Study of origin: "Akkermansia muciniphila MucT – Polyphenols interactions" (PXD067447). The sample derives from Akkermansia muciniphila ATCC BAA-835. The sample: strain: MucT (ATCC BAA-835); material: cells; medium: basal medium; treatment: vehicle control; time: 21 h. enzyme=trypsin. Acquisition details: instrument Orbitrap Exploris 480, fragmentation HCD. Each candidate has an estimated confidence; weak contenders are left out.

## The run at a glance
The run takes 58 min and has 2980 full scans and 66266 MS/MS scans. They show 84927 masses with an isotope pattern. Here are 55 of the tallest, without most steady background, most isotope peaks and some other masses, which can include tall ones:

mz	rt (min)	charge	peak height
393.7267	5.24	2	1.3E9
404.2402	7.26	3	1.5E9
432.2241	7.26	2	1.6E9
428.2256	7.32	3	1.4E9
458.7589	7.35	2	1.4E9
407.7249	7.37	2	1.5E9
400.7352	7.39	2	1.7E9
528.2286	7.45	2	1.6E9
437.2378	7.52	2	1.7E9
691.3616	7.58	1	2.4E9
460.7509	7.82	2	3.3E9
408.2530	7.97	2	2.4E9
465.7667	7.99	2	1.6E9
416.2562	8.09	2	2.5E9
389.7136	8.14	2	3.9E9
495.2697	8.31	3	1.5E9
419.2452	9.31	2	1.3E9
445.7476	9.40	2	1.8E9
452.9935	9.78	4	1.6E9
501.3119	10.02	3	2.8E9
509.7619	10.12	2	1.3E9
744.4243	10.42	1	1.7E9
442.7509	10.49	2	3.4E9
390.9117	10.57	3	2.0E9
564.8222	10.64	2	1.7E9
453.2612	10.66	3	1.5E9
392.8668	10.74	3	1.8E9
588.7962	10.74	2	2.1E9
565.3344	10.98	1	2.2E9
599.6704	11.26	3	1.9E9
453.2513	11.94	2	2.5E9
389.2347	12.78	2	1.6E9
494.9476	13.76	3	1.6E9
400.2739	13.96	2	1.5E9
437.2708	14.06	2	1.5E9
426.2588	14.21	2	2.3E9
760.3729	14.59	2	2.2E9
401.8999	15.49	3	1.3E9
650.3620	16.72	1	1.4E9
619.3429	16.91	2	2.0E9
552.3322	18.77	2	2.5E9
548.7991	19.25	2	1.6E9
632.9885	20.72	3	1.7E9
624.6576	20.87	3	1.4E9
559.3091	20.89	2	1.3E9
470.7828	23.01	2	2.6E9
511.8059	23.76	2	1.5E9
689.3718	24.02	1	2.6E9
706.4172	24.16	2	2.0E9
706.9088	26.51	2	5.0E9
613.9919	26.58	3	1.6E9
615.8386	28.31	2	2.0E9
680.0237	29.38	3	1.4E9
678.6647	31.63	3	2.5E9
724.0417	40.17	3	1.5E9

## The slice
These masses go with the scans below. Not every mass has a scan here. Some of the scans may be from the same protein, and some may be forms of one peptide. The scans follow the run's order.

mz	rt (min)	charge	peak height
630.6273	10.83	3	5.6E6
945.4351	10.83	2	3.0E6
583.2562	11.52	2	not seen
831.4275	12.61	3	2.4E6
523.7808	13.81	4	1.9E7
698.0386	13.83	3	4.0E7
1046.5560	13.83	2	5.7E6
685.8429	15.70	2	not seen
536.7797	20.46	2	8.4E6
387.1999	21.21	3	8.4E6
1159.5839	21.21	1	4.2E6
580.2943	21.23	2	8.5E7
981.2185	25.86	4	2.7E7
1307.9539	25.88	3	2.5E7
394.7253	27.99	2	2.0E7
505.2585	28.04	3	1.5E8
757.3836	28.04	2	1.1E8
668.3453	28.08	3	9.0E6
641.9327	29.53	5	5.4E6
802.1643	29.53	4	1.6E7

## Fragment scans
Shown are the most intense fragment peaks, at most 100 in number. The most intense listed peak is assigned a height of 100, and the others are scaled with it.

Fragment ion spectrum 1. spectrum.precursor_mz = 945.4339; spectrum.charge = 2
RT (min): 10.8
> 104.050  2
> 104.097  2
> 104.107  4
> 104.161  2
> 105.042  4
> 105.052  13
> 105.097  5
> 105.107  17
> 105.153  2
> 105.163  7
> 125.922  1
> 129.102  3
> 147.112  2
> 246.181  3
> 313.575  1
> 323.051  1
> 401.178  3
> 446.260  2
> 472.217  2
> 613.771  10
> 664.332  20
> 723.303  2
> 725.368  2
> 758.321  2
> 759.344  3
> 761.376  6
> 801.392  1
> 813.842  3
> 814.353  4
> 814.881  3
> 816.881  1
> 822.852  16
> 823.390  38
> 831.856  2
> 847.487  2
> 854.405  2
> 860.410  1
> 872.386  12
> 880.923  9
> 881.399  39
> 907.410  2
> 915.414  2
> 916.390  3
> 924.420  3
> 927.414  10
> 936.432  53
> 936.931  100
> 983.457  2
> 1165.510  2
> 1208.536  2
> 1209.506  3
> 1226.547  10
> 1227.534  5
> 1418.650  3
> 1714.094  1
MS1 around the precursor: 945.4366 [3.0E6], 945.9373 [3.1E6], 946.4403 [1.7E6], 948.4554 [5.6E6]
Top candidate: EDRAPREEQDSMAEVK (confidence 99%)
Protein: RNP-1 like RNA-binding protein (Amuc_0967, B2UQR4)
Assigned peaks: [(104.050, "immonium M"), (129.102, "y1-H2O"), (147.112, "y1"), (246.181, "y2"), (401.178, "b3"), (446.260, "y4"), (472.217, "b4"), (613.771, "b10^2+"), (664.332, "y6"), (725.368, "b6"), (758.321, "b13^2+"), (813.842, "b14-H2O^2+"), (814.881, "y14-NH3^2+"), (822.852, "b14^2+"), (823.390, "y14^2+"), (854.405, "b7"), (872.386, "b15^2+"), (880.923, "y15^2+"), (907.410, "y8"), (936.432, "prec-H2O^2+"), (936.931, "prec-NH3^2+"), (983.457, "b8"), (1165.510, "y10"), (1208.536, "b10-H2O"), (1209.506, "b10-NH3"), (1226.547, "b10"), (1418.650, "y12")]

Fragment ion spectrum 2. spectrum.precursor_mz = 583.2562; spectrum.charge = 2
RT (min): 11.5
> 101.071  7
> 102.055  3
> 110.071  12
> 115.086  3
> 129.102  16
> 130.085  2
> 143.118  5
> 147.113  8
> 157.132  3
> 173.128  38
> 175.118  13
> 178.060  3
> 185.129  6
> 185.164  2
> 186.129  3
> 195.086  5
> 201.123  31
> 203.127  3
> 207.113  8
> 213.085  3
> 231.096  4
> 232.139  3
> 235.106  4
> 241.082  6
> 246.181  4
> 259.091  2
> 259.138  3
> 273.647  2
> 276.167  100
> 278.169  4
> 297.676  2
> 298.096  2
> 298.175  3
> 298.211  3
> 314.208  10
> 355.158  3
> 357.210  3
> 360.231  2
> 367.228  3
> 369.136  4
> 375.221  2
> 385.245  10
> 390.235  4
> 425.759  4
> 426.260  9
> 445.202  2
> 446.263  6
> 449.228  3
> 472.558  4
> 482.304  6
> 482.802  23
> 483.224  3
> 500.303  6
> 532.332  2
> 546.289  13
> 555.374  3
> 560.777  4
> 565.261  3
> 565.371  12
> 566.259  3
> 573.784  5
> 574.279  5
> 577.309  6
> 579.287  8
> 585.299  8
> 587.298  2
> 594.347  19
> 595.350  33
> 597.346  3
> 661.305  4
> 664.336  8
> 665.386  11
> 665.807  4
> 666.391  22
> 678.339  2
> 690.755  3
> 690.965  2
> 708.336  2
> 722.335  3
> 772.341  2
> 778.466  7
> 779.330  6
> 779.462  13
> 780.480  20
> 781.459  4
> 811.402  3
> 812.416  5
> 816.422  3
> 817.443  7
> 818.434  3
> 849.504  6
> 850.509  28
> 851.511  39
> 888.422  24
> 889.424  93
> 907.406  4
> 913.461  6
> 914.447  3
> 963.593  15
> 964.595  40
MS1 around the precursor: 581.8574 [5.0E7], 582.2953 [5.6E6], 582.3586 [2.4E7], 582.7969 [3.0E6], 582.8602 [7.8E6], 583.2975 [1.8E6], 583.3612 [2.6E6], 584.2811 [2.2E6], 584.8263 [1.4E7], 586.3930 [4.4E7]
Against scan 1, the neutral mass is about 724.36 Da lighter. The peaks in common include scan 1's y1, y2, y4, y6 and y8.
Top candidate: EEQDSMAEVK (confidence 99%)
Protein: RNP-1 like RNA-binding protein (Amuc_0967, B2UQR4)
Assigned peaks: [(101.071, "immonium Q"), (102.055, "a1"), (129.102, "y1-H2O"), (130.085, "y1-NH3"), (147.113, "y1"), (231.096, "a2"), (241.082, "b2-H2O"), (246.181, "y2"), (259.091, "b2"), (357.210, "y3-H2O"), (369.136, "b3-H2O"), (375.221, "y3"), (445.202, "y8-H2O^2+"), (446.263, "y4"), (577.309, "y5"), (664.336, "y6"), (889.424, "y8-H2O"), (907.406, "y8")]
Likely co-fragmented peptide: TVIALAPHGKR [z=2] - y1 175.118, b2 201.123, b3 314.208, b4 385.245, y5 594.347, y6 665.386, y7 778.466, y8 849.504

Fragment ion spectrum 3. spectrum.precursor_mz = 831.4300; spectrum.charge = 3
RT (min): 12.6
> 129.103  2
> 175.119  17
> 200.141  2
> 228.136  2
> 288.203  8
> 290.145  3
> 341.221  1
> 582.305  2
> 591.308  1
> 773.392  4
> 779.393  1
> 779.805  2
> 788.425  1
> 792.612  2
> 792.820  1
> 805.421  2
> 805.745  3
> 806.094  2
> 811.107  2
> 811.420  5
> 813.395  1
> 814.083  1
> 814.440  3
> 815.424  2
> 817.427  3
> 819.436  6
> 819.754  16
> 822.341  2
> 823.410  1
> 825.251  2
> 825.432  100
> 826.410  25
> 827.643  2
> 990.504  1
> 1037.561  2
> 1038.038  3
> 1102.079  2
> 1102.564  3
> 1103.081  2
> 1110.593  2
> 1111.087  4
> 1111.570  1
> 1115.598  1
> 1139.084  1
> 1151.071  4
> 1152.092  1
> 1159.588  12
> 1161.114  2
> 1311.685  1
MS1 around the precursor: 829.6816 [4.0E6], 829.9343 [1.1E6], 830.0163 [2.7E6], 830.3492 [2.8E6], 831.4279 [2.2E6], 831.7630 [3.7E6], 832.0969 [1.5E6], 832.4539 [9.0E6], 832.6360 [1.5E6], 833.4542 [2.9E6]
Top candidate: NLLVSGANERQEQPRQPREDR (confidence 80%)
Protein: RNP-1 like RNA-binding protein (Amuc_0967, B2UQR4), if the peptide is right
Assigned peaks: [(175.119, "y1"), (200.141, "a2"), (228.136, "b2"), (290.145, "y2"), (341.221, "b3"), (582.305, "y9-H2O^2+"), (591.308, "y9^2+"), (825.432, "prec-H2O^3+"), (1037.561, "b18^2+"), (1102.079, "b19^2+"), (1151.071, "b20-NH3^2+"), (1159.588, "b20^2+"), (1311.685, "b12")]

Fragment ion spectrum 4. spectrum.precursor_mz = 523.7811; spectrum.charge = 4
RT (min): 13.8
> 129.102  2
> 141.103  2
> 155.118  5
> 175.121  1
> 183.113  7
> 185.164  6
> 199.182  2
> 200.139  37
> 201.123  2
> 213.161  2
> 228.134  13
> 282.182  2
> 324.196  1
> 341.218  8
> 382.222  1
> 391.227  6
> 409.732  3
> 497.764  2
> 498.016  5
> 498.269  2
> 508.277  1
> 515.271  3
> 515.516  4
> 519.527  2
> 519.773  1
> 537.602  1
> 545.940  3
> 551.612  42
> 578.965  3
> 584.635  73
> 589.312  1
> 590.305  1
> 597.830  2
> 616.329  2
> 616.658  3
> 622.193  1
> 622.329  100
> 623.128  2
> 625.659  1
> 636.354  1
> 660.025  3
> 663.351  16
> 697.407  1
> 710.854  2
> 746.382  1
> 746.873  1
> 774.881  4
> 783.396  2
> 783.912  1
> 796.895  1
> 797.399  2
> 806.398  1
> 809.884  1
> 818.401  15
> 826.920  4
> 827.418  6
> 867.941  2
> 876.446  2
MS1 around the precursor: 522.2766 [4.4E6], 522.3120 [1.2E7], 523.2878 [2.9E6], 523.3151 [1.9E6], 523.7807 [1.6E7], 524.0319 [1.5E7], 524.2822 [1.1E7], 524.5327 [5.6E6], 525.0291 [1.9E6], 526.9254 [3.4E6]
Top candidate: NLLVSGANERQEQPRQPR (confidence 99%)
Protein: RNP-1 like RNA-binding protein (Amuc_0967, B2UQR4)
Assigned peaks: [(175.121, "y1"), (185.164, "internal LV-CO"), (200.139, "a2"), (213.161, "internal LV"), (228.134, "b2"), (324.196, "b3-NH3"), (341.218, "b3"), (382.222, "y3-H2O"), (391.227, "y6^2+"), (519.527, "prec-NH3^4+"), (519.773, "y8^2+"), (551.612, "y14^3+"), (584.635, "y15^3+"), (589.312, "y9-NH3^2+"), (597.830, "y9^2+"), (622.329, "y16^3+"), (636.354, "y5-NH3"), (660.025, "y17^3+"), (710.854, "y11-NH3^2+"), (746.382, "y12-NH3^2+"), (774.881, "y13-NH3^2+"), (783.396, "y13^2+"), (818.401, "y14-NH3^2+"), (826.920, "y14^2+"), (827.418, "y14^2+ isotope"), (867.941, "y15-NH3^2+"), (876.446, "y15^2+")]

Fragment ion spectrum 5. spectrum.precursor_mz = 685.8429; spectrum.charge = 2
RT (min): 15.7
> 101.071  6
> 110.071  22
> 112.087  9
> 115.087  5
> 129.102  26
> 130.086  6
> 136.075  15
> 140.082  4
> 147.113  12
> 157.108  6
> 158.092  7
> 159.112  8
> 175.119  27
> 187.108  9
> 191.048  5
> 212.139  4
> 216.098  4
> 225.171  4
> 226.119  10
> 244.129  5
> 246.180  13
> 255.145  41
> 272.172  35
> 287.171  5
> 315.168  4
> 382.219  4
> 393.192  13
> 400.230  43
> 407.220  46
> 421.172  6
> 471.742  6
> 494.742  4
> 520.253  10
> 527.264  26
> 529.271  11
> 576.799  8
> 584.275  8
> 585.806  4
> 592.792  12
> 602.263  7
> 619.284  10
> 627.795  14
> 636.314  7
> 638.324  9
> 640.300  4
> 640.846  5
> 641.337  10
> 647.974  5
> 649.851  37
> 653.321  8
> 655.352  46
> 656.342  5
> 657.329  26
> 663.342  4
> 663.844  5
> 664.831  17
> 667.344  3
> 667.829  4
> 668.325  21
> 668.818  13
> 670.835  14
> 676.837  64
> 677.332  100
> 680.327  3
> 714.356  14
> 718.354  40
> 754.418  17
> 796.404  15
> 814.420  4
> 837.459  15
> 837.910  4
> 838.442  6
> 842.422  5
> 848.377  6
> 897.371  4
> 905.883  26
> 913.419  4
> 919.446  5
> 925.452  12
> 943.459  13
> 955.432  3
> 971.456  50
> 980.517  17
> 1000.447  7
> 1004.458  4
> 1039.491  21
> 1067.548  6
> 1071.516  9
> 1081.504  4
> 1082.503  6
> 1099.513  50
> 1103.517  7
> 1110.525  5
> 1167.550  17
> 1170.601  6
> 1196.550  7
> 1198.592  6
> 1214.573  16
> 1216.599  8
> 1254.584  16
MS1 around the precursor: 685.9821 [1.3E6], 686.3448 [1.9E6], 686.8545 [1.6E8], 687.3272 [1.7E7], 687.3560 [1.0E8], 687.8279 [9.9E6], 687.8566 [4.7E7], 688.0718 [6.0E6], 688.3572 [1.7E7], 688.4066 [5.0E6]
Top candidate: VSGANERQEQPR (confidence 99%)
Protein: RNP-1 like RNA-binding protein (Amuc_0967, B2UQR4)
Assigned peaks: [(101.071, "immonium Q"), (112.087, "immonium R-NH3"), (157.108, "y1-H2O"), (158.092, "y1-NH3"), (159.112, "a2"), (175.119, "y1"), (187.108, "b2"), (216.098, "internal SGA"), (226.119, "b3-H2O"), (244.129, "b3"), (255.145, "y2-NH3"), (272.172, "y2"), (287.171, "a4"), (315.168, "b4"), (382.219, "y3-H2O"), (400.230, "y3"), (407.220, "y6^2+"), (471.742, "y7^2+"), (520.253, "y8-NH3^2+"), (529.271, "y4"), (584.275, "y10-NH3^2+"), (592.792, "y10^2+"), (627.795, "y11-NH3^2+"), (636.314, "y11^2+"), (640.300, "y5-NH3"), (657.329, "y5"), (676.837, "prec-H2O^2+"), (677.332, "prec-NH3^2+"), (714.356, "b7"), (796.404, "y6-NH3"), (814.420, "a8"), (842.422, "b8"), (925.452, "y7-NH3"), (943.459, "a9"), (971.456, "b9"), (1039.491, "y8-NH3"), (1071.516, "a10"), (1081.504, "b10-H2O"), (1099.513, "b10"), (1110.525, "y9-NH3"), (1167.550, "y10-NH3"), (1254.584, "y11-NH3")]

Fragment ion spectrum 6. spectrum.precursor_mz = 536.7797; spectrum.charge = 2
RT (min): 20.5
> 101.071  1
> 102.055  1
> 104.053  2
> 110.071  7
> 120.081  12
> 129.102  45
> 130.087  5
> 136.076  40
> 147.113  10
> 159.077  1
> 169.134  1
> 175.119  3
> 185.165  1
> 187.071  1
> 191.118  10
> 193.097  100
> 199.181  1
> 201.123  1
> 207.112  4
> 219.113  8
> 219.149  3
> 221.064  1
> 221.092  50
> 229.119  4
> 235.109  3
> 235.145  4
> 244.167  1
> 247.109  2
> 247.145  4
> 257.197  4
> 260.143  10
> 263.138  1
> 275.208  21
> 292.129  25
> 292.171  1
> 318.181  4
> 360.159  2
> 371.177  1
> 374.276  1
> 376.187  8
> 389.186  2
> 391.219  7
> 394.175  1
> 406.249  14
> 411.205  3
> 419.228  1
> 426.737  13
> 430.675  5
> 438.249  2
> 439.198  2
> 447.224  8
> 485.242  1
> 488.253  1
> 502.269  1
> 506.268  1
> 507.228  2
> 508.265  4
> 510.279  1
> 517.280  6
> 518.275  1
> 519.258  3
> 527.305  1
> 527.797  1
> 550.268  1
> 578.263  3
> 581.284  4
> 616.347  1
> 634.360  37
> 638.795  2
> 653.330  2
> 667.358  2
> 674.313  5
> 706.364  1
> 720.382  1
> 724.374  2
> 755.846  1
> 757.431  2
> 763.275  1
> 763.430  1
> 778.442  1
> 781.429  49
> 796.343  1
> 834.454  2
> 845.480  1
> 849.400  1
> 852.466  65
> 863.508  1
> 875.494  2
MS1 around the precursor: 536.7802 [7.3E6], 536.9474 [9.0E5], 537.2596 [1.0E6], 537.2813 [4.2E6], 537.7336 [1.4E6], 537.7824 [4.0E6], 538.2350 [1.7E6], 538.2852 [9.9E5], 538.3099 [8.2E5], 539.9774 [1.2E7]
Top candidate: GYAFVEMKK (confidence 99%)
Protein: RNP-1 like RNA-binding protein (Amuc_0967, B2UQR4)
Assigned peaks: [(102.055, "immonium E"), (104.053, "immonium M"), (120.081, "immonium F"), (129.102, "y1-H2O"), (130.087, "y1-NH3"), (136.076, "immonium Y"), (147.113, "y1"), (191.118, "internal AF-CO"), (193.097, "a2"), (201.123, "internal VE-CO"), (207.112, "internal YA-CO"), (219.113, "internal AF"), (219.149, "internal FV-CO"), (221.092, "b2"), (229.119, "internal VE"), (235.109, "internal YA"), (247.145, "internal FV"), (257.197, "y2-H2O"), (260.143, "internal MK"), (275.208, "y2"), (292.129, "b3"), (318.181, "internal AFV"), (360.159, "internal VEM"), (371.177, "internal EMK-H2O"), (376.187, "internal FVE"), (389.186, "internal EMK"), (391.219, "y6^2+"), (406.249, "y3"), (411.205, "a4"), (426.737, "y7^2+"), (439.198, "b4"), (447.224, "internal AFVE"), (488.253, "internal VEMK"), (507.228, "internal FVEM"), (508.265, "y8^2+"), (517.280, "y4-H2O"), (616.347, "y5-H2O"), (634.360, "y5"), (781.429, "y6"), (834.454, "y7-H2O"), (852.466, "y7")]

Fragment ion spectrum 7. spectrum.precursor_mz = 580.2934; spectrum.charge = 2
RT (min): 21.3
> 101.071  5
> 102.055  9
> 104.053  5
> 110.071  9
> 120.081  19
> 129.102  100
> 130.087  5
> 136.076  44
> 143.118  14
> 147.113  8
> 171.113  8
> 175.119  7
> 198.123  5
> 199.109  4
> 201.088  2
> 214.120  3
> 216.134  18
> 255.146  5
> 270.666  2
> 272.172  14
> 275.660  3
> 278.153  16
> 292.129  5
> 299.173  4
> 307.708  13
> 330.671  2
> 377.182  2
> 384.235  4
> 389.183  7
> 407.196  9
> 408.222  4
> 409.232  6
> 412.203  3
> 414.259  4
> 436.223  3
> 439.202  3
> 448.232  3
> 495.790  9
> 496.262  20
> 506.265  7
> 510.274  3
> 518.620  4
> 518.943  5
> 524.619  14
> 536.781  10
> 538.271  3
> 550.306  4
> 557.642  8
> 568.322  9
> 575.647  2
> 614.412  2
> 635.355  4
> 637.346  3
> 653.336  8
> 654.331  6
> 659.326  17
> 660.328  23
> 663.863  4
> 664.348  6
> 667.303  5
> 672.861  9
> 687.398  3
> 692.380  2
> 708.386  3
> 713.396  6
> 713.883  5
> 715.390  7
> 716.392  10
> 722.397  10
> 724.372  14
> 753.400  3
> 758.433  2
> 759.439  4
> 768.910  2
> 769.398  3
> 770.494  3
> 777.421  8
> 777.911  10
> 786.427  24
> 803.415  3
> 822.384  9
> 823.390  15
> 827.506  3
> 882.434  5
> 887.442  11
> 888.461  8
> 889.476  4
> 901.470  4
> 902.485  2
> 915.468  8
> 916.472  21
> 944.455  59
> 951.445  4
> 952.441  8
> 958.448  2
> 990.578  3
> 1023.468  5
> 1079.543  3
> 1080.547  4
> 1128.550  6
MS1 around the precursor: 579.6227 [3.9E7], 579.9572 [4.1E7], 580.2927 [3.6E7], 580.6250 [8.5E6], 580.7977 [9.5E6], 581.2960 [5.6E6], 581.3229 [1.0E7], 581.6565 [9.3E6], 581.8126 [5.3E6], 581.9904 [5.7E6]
Top candidate: SKGYAFVEMK (confidence 99%)
Protein: RNP-1 like RNA-binding protein (Amuc_0967, B2UQR4)
Assigned peaks: [(102.055, "immonium E"), (104.053, "immonium M"), (120.081, "immonium F"), (129.102, "y1-H2O"), (130.087, "y1-NH3"), (136.076, "immonium Y"), (147.113, "y1"), (198.123, "b2-H2O"), (199.109, "b2-NH3"), (216.134, "b2"), (255.146, "b3-H2O"), (278.153, "y2"), (292.129, "internal GYA"), (389.183, "y3-H2O"), (407.196, "y3"), (408.222, "a4"), (436.223, "b4"), (506.265, "y4"), (536.781, "y9^2+"), (653.336, "y5"), (654.331, "b6"), (724.372, "y6"), (753.400, "b7"), (882.434, "b8"), (887.442, "y7"), (944.455, "y8")]

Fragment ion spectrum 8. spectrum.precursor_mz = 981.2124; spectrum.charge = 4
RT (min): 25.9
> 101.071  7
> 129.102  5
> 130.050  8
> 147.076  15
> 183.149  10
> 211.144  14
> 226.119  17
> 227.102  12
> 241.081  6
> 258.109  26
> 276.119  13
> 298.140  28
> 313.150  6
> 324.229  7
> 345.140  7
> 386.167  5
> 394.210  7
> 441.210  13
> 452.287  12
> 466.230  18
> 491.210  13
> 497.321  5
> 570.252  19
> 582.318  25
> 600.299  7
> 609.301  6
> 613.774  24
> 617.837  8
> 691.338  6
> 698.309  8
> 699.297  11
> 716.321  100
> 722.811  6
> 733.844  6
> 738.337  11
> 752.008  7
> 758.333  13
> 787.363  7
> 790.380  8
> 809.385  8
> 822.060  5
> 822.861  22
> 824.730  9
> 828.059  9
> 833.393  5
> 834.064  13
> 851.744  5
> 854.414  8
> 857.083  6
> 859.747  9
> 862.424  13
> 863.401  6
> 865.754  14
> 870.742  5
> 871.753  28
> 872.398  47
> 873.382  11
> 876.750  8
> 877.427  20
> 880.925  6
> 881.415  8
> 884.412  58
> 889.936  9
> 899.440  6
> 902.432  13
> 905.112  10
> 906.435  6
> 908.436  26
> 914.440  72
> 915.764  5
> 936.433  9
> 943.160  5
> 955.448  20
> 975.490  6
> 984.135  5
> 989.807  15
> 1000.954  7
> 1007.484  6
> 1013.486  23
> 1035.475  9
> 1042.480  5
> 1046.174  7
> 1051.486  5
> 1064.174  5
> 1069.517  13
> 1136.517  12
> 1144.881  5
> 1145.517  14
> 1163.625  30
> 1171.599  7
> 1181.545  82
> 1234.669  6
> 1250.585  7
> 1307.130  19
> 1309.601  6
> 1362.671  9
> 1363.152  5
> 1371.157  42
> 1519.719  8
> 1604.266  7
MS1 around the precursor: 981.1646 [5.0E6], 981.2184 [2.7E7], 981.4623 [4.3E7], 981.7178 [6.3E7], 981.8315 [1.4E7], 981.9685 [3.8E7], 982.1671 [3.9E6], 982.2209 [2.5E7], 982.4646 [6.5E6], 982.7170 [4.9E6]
Relative to scan 1, this peptide measures about 2031.97 Da heavier. The peaks in common include scan 1's b7, b10^2+ and b13^2+.
Top candidate: EDRAPREEQDSMAEVKETSTPLLQPEAPAPQSQEQ (confidence 90%)
Protein: RNP-1 like RNA-binding protein (Amuc_0967, B2UQR4)
Assigned peaks: [(101.071, "immonium Q"), (130.050, "y1-NH3"), (147.076, "y1"), (183.149, "internal PL-CO"), (211.144, "internal PL"), (226.119, "internal QP"), (227.102, "internal PE"), (258.109, "y2-H2O"), (276.119, "y2"), (298.140, "internal PEA"), (313.150, "internal PQS"), (324.229, "internal PLL"), (345.140, "internal SQE"), (386.167, "y3-H2O"), (394.210, "internal PAPQ"), (441.210, "internal PQSQ"), (452.287, "internal PLLQ"), (466.230, "internal PEAPA"), (491.210, "y4"), (570.252, "internal PQSQE"), (609.301, "internal PAPQSQ"), (613.774, "b10^2+"), (698.309, "y6-H2O"), (699.297, "y6-NH3"), (716.321, "y6"), (722.811, "b12^2+"), (758.333, "b13^2+"), (787.363, "y7"), (834.064, "b22^3+"), (854.414, "b7"), (871.753, "b23^3+"), (884.412, "y8"), (914.440, "b24^3+"), (936.433, "b16^2+"), (955.448, "y9"), (989.807, "b26^3+"), (1000.954, "b17^2+"), (1013.486, "b27^3+"), (1042.480, "b18-H2O^2+"), (1051.486, "b18^2+"), (1069.517, "b29^3+"), (1136.517, "b20-H2O^2+"), (1145.517, "b20^2+"), (1181.545, "y11"), (1250.585, "b22^2+"), (1307.130, "b23^2+"), (1309.601, "y12"), (1371.157, "b24^2+"), (1519.719, "b27^2+")]
Likely co-fragmented peptide: DGKEAVSKDYEIMLQAPQAAQGNPKPR [z=3] - y4 497.321, b6 600.299, y11 1163.625, y12 1234.669

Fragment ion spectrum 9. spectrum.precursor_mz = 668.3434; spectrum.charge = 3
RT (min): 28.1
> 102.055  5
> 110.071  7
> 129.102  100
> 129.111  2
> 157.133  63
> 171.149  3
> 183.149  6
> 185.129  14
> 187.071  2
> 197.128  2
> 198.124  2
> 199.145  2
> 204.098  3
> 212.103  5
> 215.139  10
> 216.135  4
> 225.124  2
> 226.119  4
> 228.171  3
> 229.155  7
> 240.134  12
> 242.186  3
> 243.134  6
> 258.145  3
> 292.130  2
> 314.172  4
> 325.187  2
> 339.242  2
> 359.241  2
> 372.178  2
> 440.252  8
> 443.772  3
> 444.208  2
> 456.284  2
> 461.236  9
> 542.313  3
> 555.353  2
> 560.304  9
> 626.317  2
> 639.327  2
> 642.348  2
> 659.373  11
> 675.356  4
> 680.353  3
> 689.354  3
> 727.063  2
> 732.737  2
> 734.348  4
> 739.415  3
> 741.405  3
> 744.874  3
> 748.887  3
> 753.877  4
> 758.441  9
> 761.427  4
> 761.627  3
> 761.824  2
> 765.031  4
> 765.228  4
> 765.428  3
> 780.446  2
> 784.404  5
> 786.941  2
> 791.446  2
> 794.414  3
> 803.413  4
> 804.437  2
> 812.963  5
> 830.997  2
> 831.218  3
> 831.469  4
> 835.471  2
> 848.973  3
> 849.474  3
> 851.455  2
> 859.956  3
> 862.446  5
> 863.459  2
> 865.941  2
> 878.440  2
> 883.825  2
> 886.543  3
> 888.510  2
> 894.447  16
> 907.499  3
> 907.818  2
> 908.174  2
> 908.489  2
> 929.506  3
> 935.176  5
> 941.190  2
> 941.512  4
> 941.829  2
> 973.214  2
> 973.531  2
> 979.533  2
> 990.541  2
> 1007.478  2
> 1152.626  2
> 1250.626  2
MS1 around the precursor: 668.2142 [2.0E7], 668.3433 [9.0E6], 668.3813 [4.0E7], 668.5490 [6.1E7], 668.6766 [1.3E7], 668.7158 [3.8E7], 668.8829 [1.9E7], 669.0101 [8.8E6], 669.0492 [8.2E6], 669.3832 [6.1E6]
Relative to scan 7, the neutral mass is about 843.44 Da heavier. Shared peaks include that scan's b2. Moved by the same mass: scan 7's y1 to 990.541 (y8 here), y3 to 1250.626 (y10 here).
Top candidate: SKGYAFVEMKKMEDAIR (confidence 90%)
Protein: RNP-1 like RNA-binding protein (Amuc_0967, B2UQR4)
Assigned peaks: [(102.055, "immonium E"), (198.124, "b2-H2O"), (216.135, "b2"), (359.241, "y3"), (675.356, "y11^2+"), (734.348, "y6"), (748.887, "y12^2+"), (784.404, "y13^2+"), (862.446, "y7"), (865.941, "y14^2+"), (894.447, "y15^2+"), (990.541, "y8"), (1250.626, "y10")]

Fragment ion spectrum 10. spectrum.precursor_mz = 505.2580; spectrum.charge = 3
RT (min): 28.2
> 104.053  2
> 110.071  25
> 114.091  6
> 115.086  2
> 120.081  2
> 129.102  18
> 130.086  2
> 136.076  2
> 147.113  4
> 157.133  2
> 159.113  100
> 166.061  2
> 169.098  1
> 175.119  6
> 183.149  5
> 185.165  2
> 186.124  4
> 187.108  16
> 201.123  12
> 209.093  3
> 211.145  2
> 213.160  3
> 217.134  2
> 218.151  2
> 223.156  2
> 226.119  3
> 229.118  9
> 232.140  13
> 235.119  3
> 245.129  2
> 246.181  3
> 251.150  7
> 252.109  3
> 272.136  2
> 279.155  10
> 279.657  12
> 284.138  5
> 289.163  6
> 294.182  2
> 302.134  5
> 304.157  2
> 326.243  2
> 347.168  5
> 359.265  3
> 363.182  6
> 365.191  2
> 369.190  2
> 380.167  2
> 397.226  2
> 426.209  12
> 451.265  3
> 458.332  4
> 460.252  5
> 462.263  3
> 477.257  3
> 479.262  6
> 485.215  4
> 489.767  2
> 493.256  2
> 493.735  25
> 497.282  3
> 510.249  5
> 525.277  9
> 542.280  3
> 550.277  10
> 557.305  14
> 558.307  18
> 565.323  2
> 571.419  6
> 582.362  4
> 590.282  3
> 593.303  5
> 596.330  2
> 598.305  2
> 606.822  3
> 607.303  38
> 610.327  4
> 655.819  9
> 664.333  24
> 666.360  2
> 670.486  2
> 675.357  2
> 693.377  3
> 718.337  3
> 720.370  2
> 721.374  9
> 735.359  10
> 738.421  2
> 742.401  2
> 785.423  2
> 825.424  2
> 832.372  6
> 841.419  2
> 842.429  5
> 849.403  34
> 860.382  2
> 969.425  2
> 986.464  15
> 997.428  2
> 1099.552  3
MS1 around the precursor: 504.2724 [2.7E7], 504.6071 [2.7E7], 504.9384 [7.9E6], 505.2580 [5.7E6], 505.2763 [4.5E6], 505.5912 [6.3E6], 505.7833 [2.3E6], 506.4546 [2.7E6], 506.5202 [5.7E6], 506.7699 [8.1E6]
Top candidate: SVDILHNQPFMGR (confidence 99%)
Protein: RNP-1 like RNA-binding protein (Amuc_0967, B2UQR4)
Assigned peaks: [(104.053, "immonium M"), (110.071, "immonium H"), (120.081, "immonium F"), (159.113, "a2"), (169.098, "b2-H2O"), (175.119, "y1"), (187.108, "b2"), (201.123, "internal DI-CO"), (217.134, "internal PF-CO"), (223.156, "internal LH-CO"), (226.119, "internal QP"), (229.118, "internal DI"), (232.140, "y2"), (245.129, "internal PF"), (251.150, "internal LH"), (252.109, "internal HN"), (302.134, "b3"), (304.157, "y5^2+"), (363.182, "y3"), (365.191, "internal LHN"), (380.167, "internal HNQ"), (479.262, "internal DILH"), (493.735, "y8^2+"), (510.249, "y4"), (550.277, "y9^2+"), (598.305, "y10-NH3^2+"), (606.822, "y10^2+"), (607.303, "y5"), (655.819, "y11-NH3^2+"), (664.333, "y11^2+"), (718.337, "y6-NH3"), (735.359, "y6"), (832.372, "y7-NH3"), (849.403, "y7"), (986.464, "y8"), (1099.552, "y9")]
Likely co-fragmented peptide: GKPWISDGIPIDGR [z=3] - b2 186.124, y3 347.168, y4 460.252, y5 557.305, b8 841.419

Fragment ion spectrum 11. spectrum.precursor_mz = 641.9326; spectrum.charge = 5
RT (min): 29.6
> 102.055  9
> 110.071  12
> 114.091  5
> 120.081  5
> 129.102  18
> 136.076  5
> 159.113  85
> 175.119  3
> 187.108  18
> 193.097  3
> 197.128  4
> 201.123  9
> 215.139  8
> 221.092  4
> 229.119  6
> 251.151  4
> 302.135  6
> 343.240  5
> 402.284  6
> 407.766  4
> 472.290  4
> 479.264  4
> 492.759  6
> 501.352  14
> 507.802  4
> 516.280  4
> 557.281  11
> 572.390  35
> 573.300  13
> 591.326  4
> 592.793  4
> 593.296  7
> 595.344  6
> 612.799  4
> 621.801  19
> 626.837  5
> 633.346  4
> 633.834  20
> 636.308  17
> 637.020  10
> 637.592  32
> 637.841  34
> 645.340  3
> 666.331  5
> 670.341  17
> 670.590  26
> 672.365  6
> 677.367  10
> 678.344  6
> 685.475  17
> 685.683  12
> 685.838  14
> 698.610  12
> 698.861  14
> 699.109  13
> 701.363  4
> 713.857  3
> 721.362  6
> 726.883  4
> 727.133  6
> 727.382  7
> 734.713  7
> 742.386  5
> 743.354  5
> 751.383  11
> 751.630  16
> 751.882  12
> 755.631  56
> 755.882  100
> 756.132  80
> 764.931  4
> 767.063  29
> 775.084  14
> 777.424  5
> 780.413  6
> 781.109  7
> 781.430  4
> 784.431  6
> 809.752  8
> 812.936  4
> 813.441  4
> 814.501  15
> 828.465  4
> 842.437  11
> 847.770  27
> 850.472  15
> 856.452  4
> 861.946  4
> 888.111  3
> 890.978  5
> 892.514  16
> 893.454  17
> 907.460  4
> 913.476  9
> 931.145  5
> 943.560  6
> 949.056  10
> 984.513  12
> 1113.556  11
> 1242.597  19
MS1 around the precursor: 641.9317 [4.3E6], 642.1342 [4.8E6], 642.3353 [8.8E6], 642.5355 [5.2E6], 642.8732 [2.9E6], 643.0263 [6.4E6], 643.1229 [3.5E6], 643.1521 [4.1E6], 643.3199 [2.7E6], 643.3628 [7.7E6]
Relative to scan 10, this peptide measures about 1691.87 Da heavier. The peaks in common include that scan's b2, b3 and y1.
Top candidate: SVDILHNQPFMGRNLLVSGANERQEQPR (confidence 99%)
Protein: RNP-1 like RNA-binding protein (Amuc_0967, B2UQR4)
Assigned peaks: [(102.055, "immonium E"), (110.071, "immonium H"), (120.081, "immonium F"), (159.113, "a2"), (175.119, "y1"), (187.108, "b2"), (302.135, "b3"), (479.264, "internal DILH"), (592.793, "y10^2+"), (593.296, "y10^2+ isotope"), (636.308, "y11^2+"), (685.683, "y18^3+"), (685.838, "y12^2+"), (734.713, "y19^3+"), (742.386, "y13^2+"), (767.063, "y20^3+"), (809.752, "y21^3+"), (813.441, "y6"), (847.770, "y22^3+"), (861.946, "b15^2+"), (893.454, "y23^3+"), (907.460, "b8"), (931.145, "y24^3+")]

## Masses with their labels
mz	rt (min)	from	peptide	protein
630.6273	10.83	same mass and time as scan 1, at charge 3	EDRAPREEQDSMAEVK	RNP-1 like RNA-binding protein (B2UQR4)
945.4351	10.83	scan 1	EDRAPREEQDSMAEVK	RNP-1 like RNA-binding protein (B2UQR4)
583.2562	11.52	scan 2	EEQDSMAEVK	RNP-1 like RNA-binding protein (B2UQR4)
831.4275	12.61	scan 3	NLLVSGANERQEQPRQPREDR (uncertain)	RNP-1 like RNA-binding protein (B2UQR4), if the peptide is right
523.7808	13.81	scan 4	NLLVSGANERQEQPRQPR	RNP-1 like RNA-binding protein (B2UQR4)
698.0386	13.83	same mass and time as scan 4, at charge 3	NLLVSGANERQEQPRQPR	RNP-1 like RNA-binding protein (B2UQR4)
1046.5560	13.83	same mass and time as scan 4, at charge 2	NLLVSGANERQEQPRQPR	RNP-1 like RNA-binding protein (B2UQR4)
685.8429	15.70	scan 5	VSGANERQEQPR	RNP-1 like RNA-binding protein (B2UQR4)
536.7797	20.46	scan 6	GYAFVEMKK	RNP-1 like RNA-binding protein (B2UQR4)
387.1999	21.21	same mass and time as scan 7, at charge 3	SKGYAFVEMK	RNP-1 like RNA-binding protein (B2UQR4)
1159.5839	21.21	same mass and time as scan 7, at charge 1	SKGYAFVEMK	RNP-1 like RNA-binding protein (B2UQR4)
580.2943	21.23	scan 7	SKGYAFVEMK	RNP-1 like RNA-binding protein (B2UQR4)
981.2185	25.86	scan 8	EDRAPREEQDSMAEVKETSTPLLQPEAPAPQSQEQ	RNP-1 like RNA-binding protein (B2UQR4)
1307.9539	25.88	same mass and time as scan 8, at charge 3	EDRAPREEQDSMAEVKETSTPLLQPEAPAPQSQEQ	RNP-1 like RNA-binding protein (B2UQR4)
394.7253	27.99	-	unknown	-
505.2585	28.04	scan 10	SVDILHNQPFMGR	RNP-1 like RNA-binding protein (B2UQR4)
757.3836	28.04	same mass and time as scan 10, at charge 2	SVDILHNQPFMGR	RNP-1 like RNA-binding protein (B2UQR4)
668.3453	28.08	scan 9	SKGYAFVEMKKMEDAIR	RNP-1 like RNA-binding protein (B2UQR4)
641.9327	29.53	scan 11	SVDILHNQPFMGRNLLVSGANERQEQPR	RNP-1 like RNA-binding protein (B2UQR4)
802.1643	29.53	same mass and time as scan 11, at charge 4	SVDILHNQPFMGRNLLVSGANERQEQPR	RNP-1 like RNA-binding protein (B2UQR4)

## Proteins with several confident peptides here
- Scans 1, 2, 4, 5, 6, 7, 8, 9, 10 and 11: 10 peptides of RNP-1 like RNA-binding protein (Amuc_0967, B2UQR4). These scans cover residues 139-221 of its 221 residues. Scan 3 may belong here too.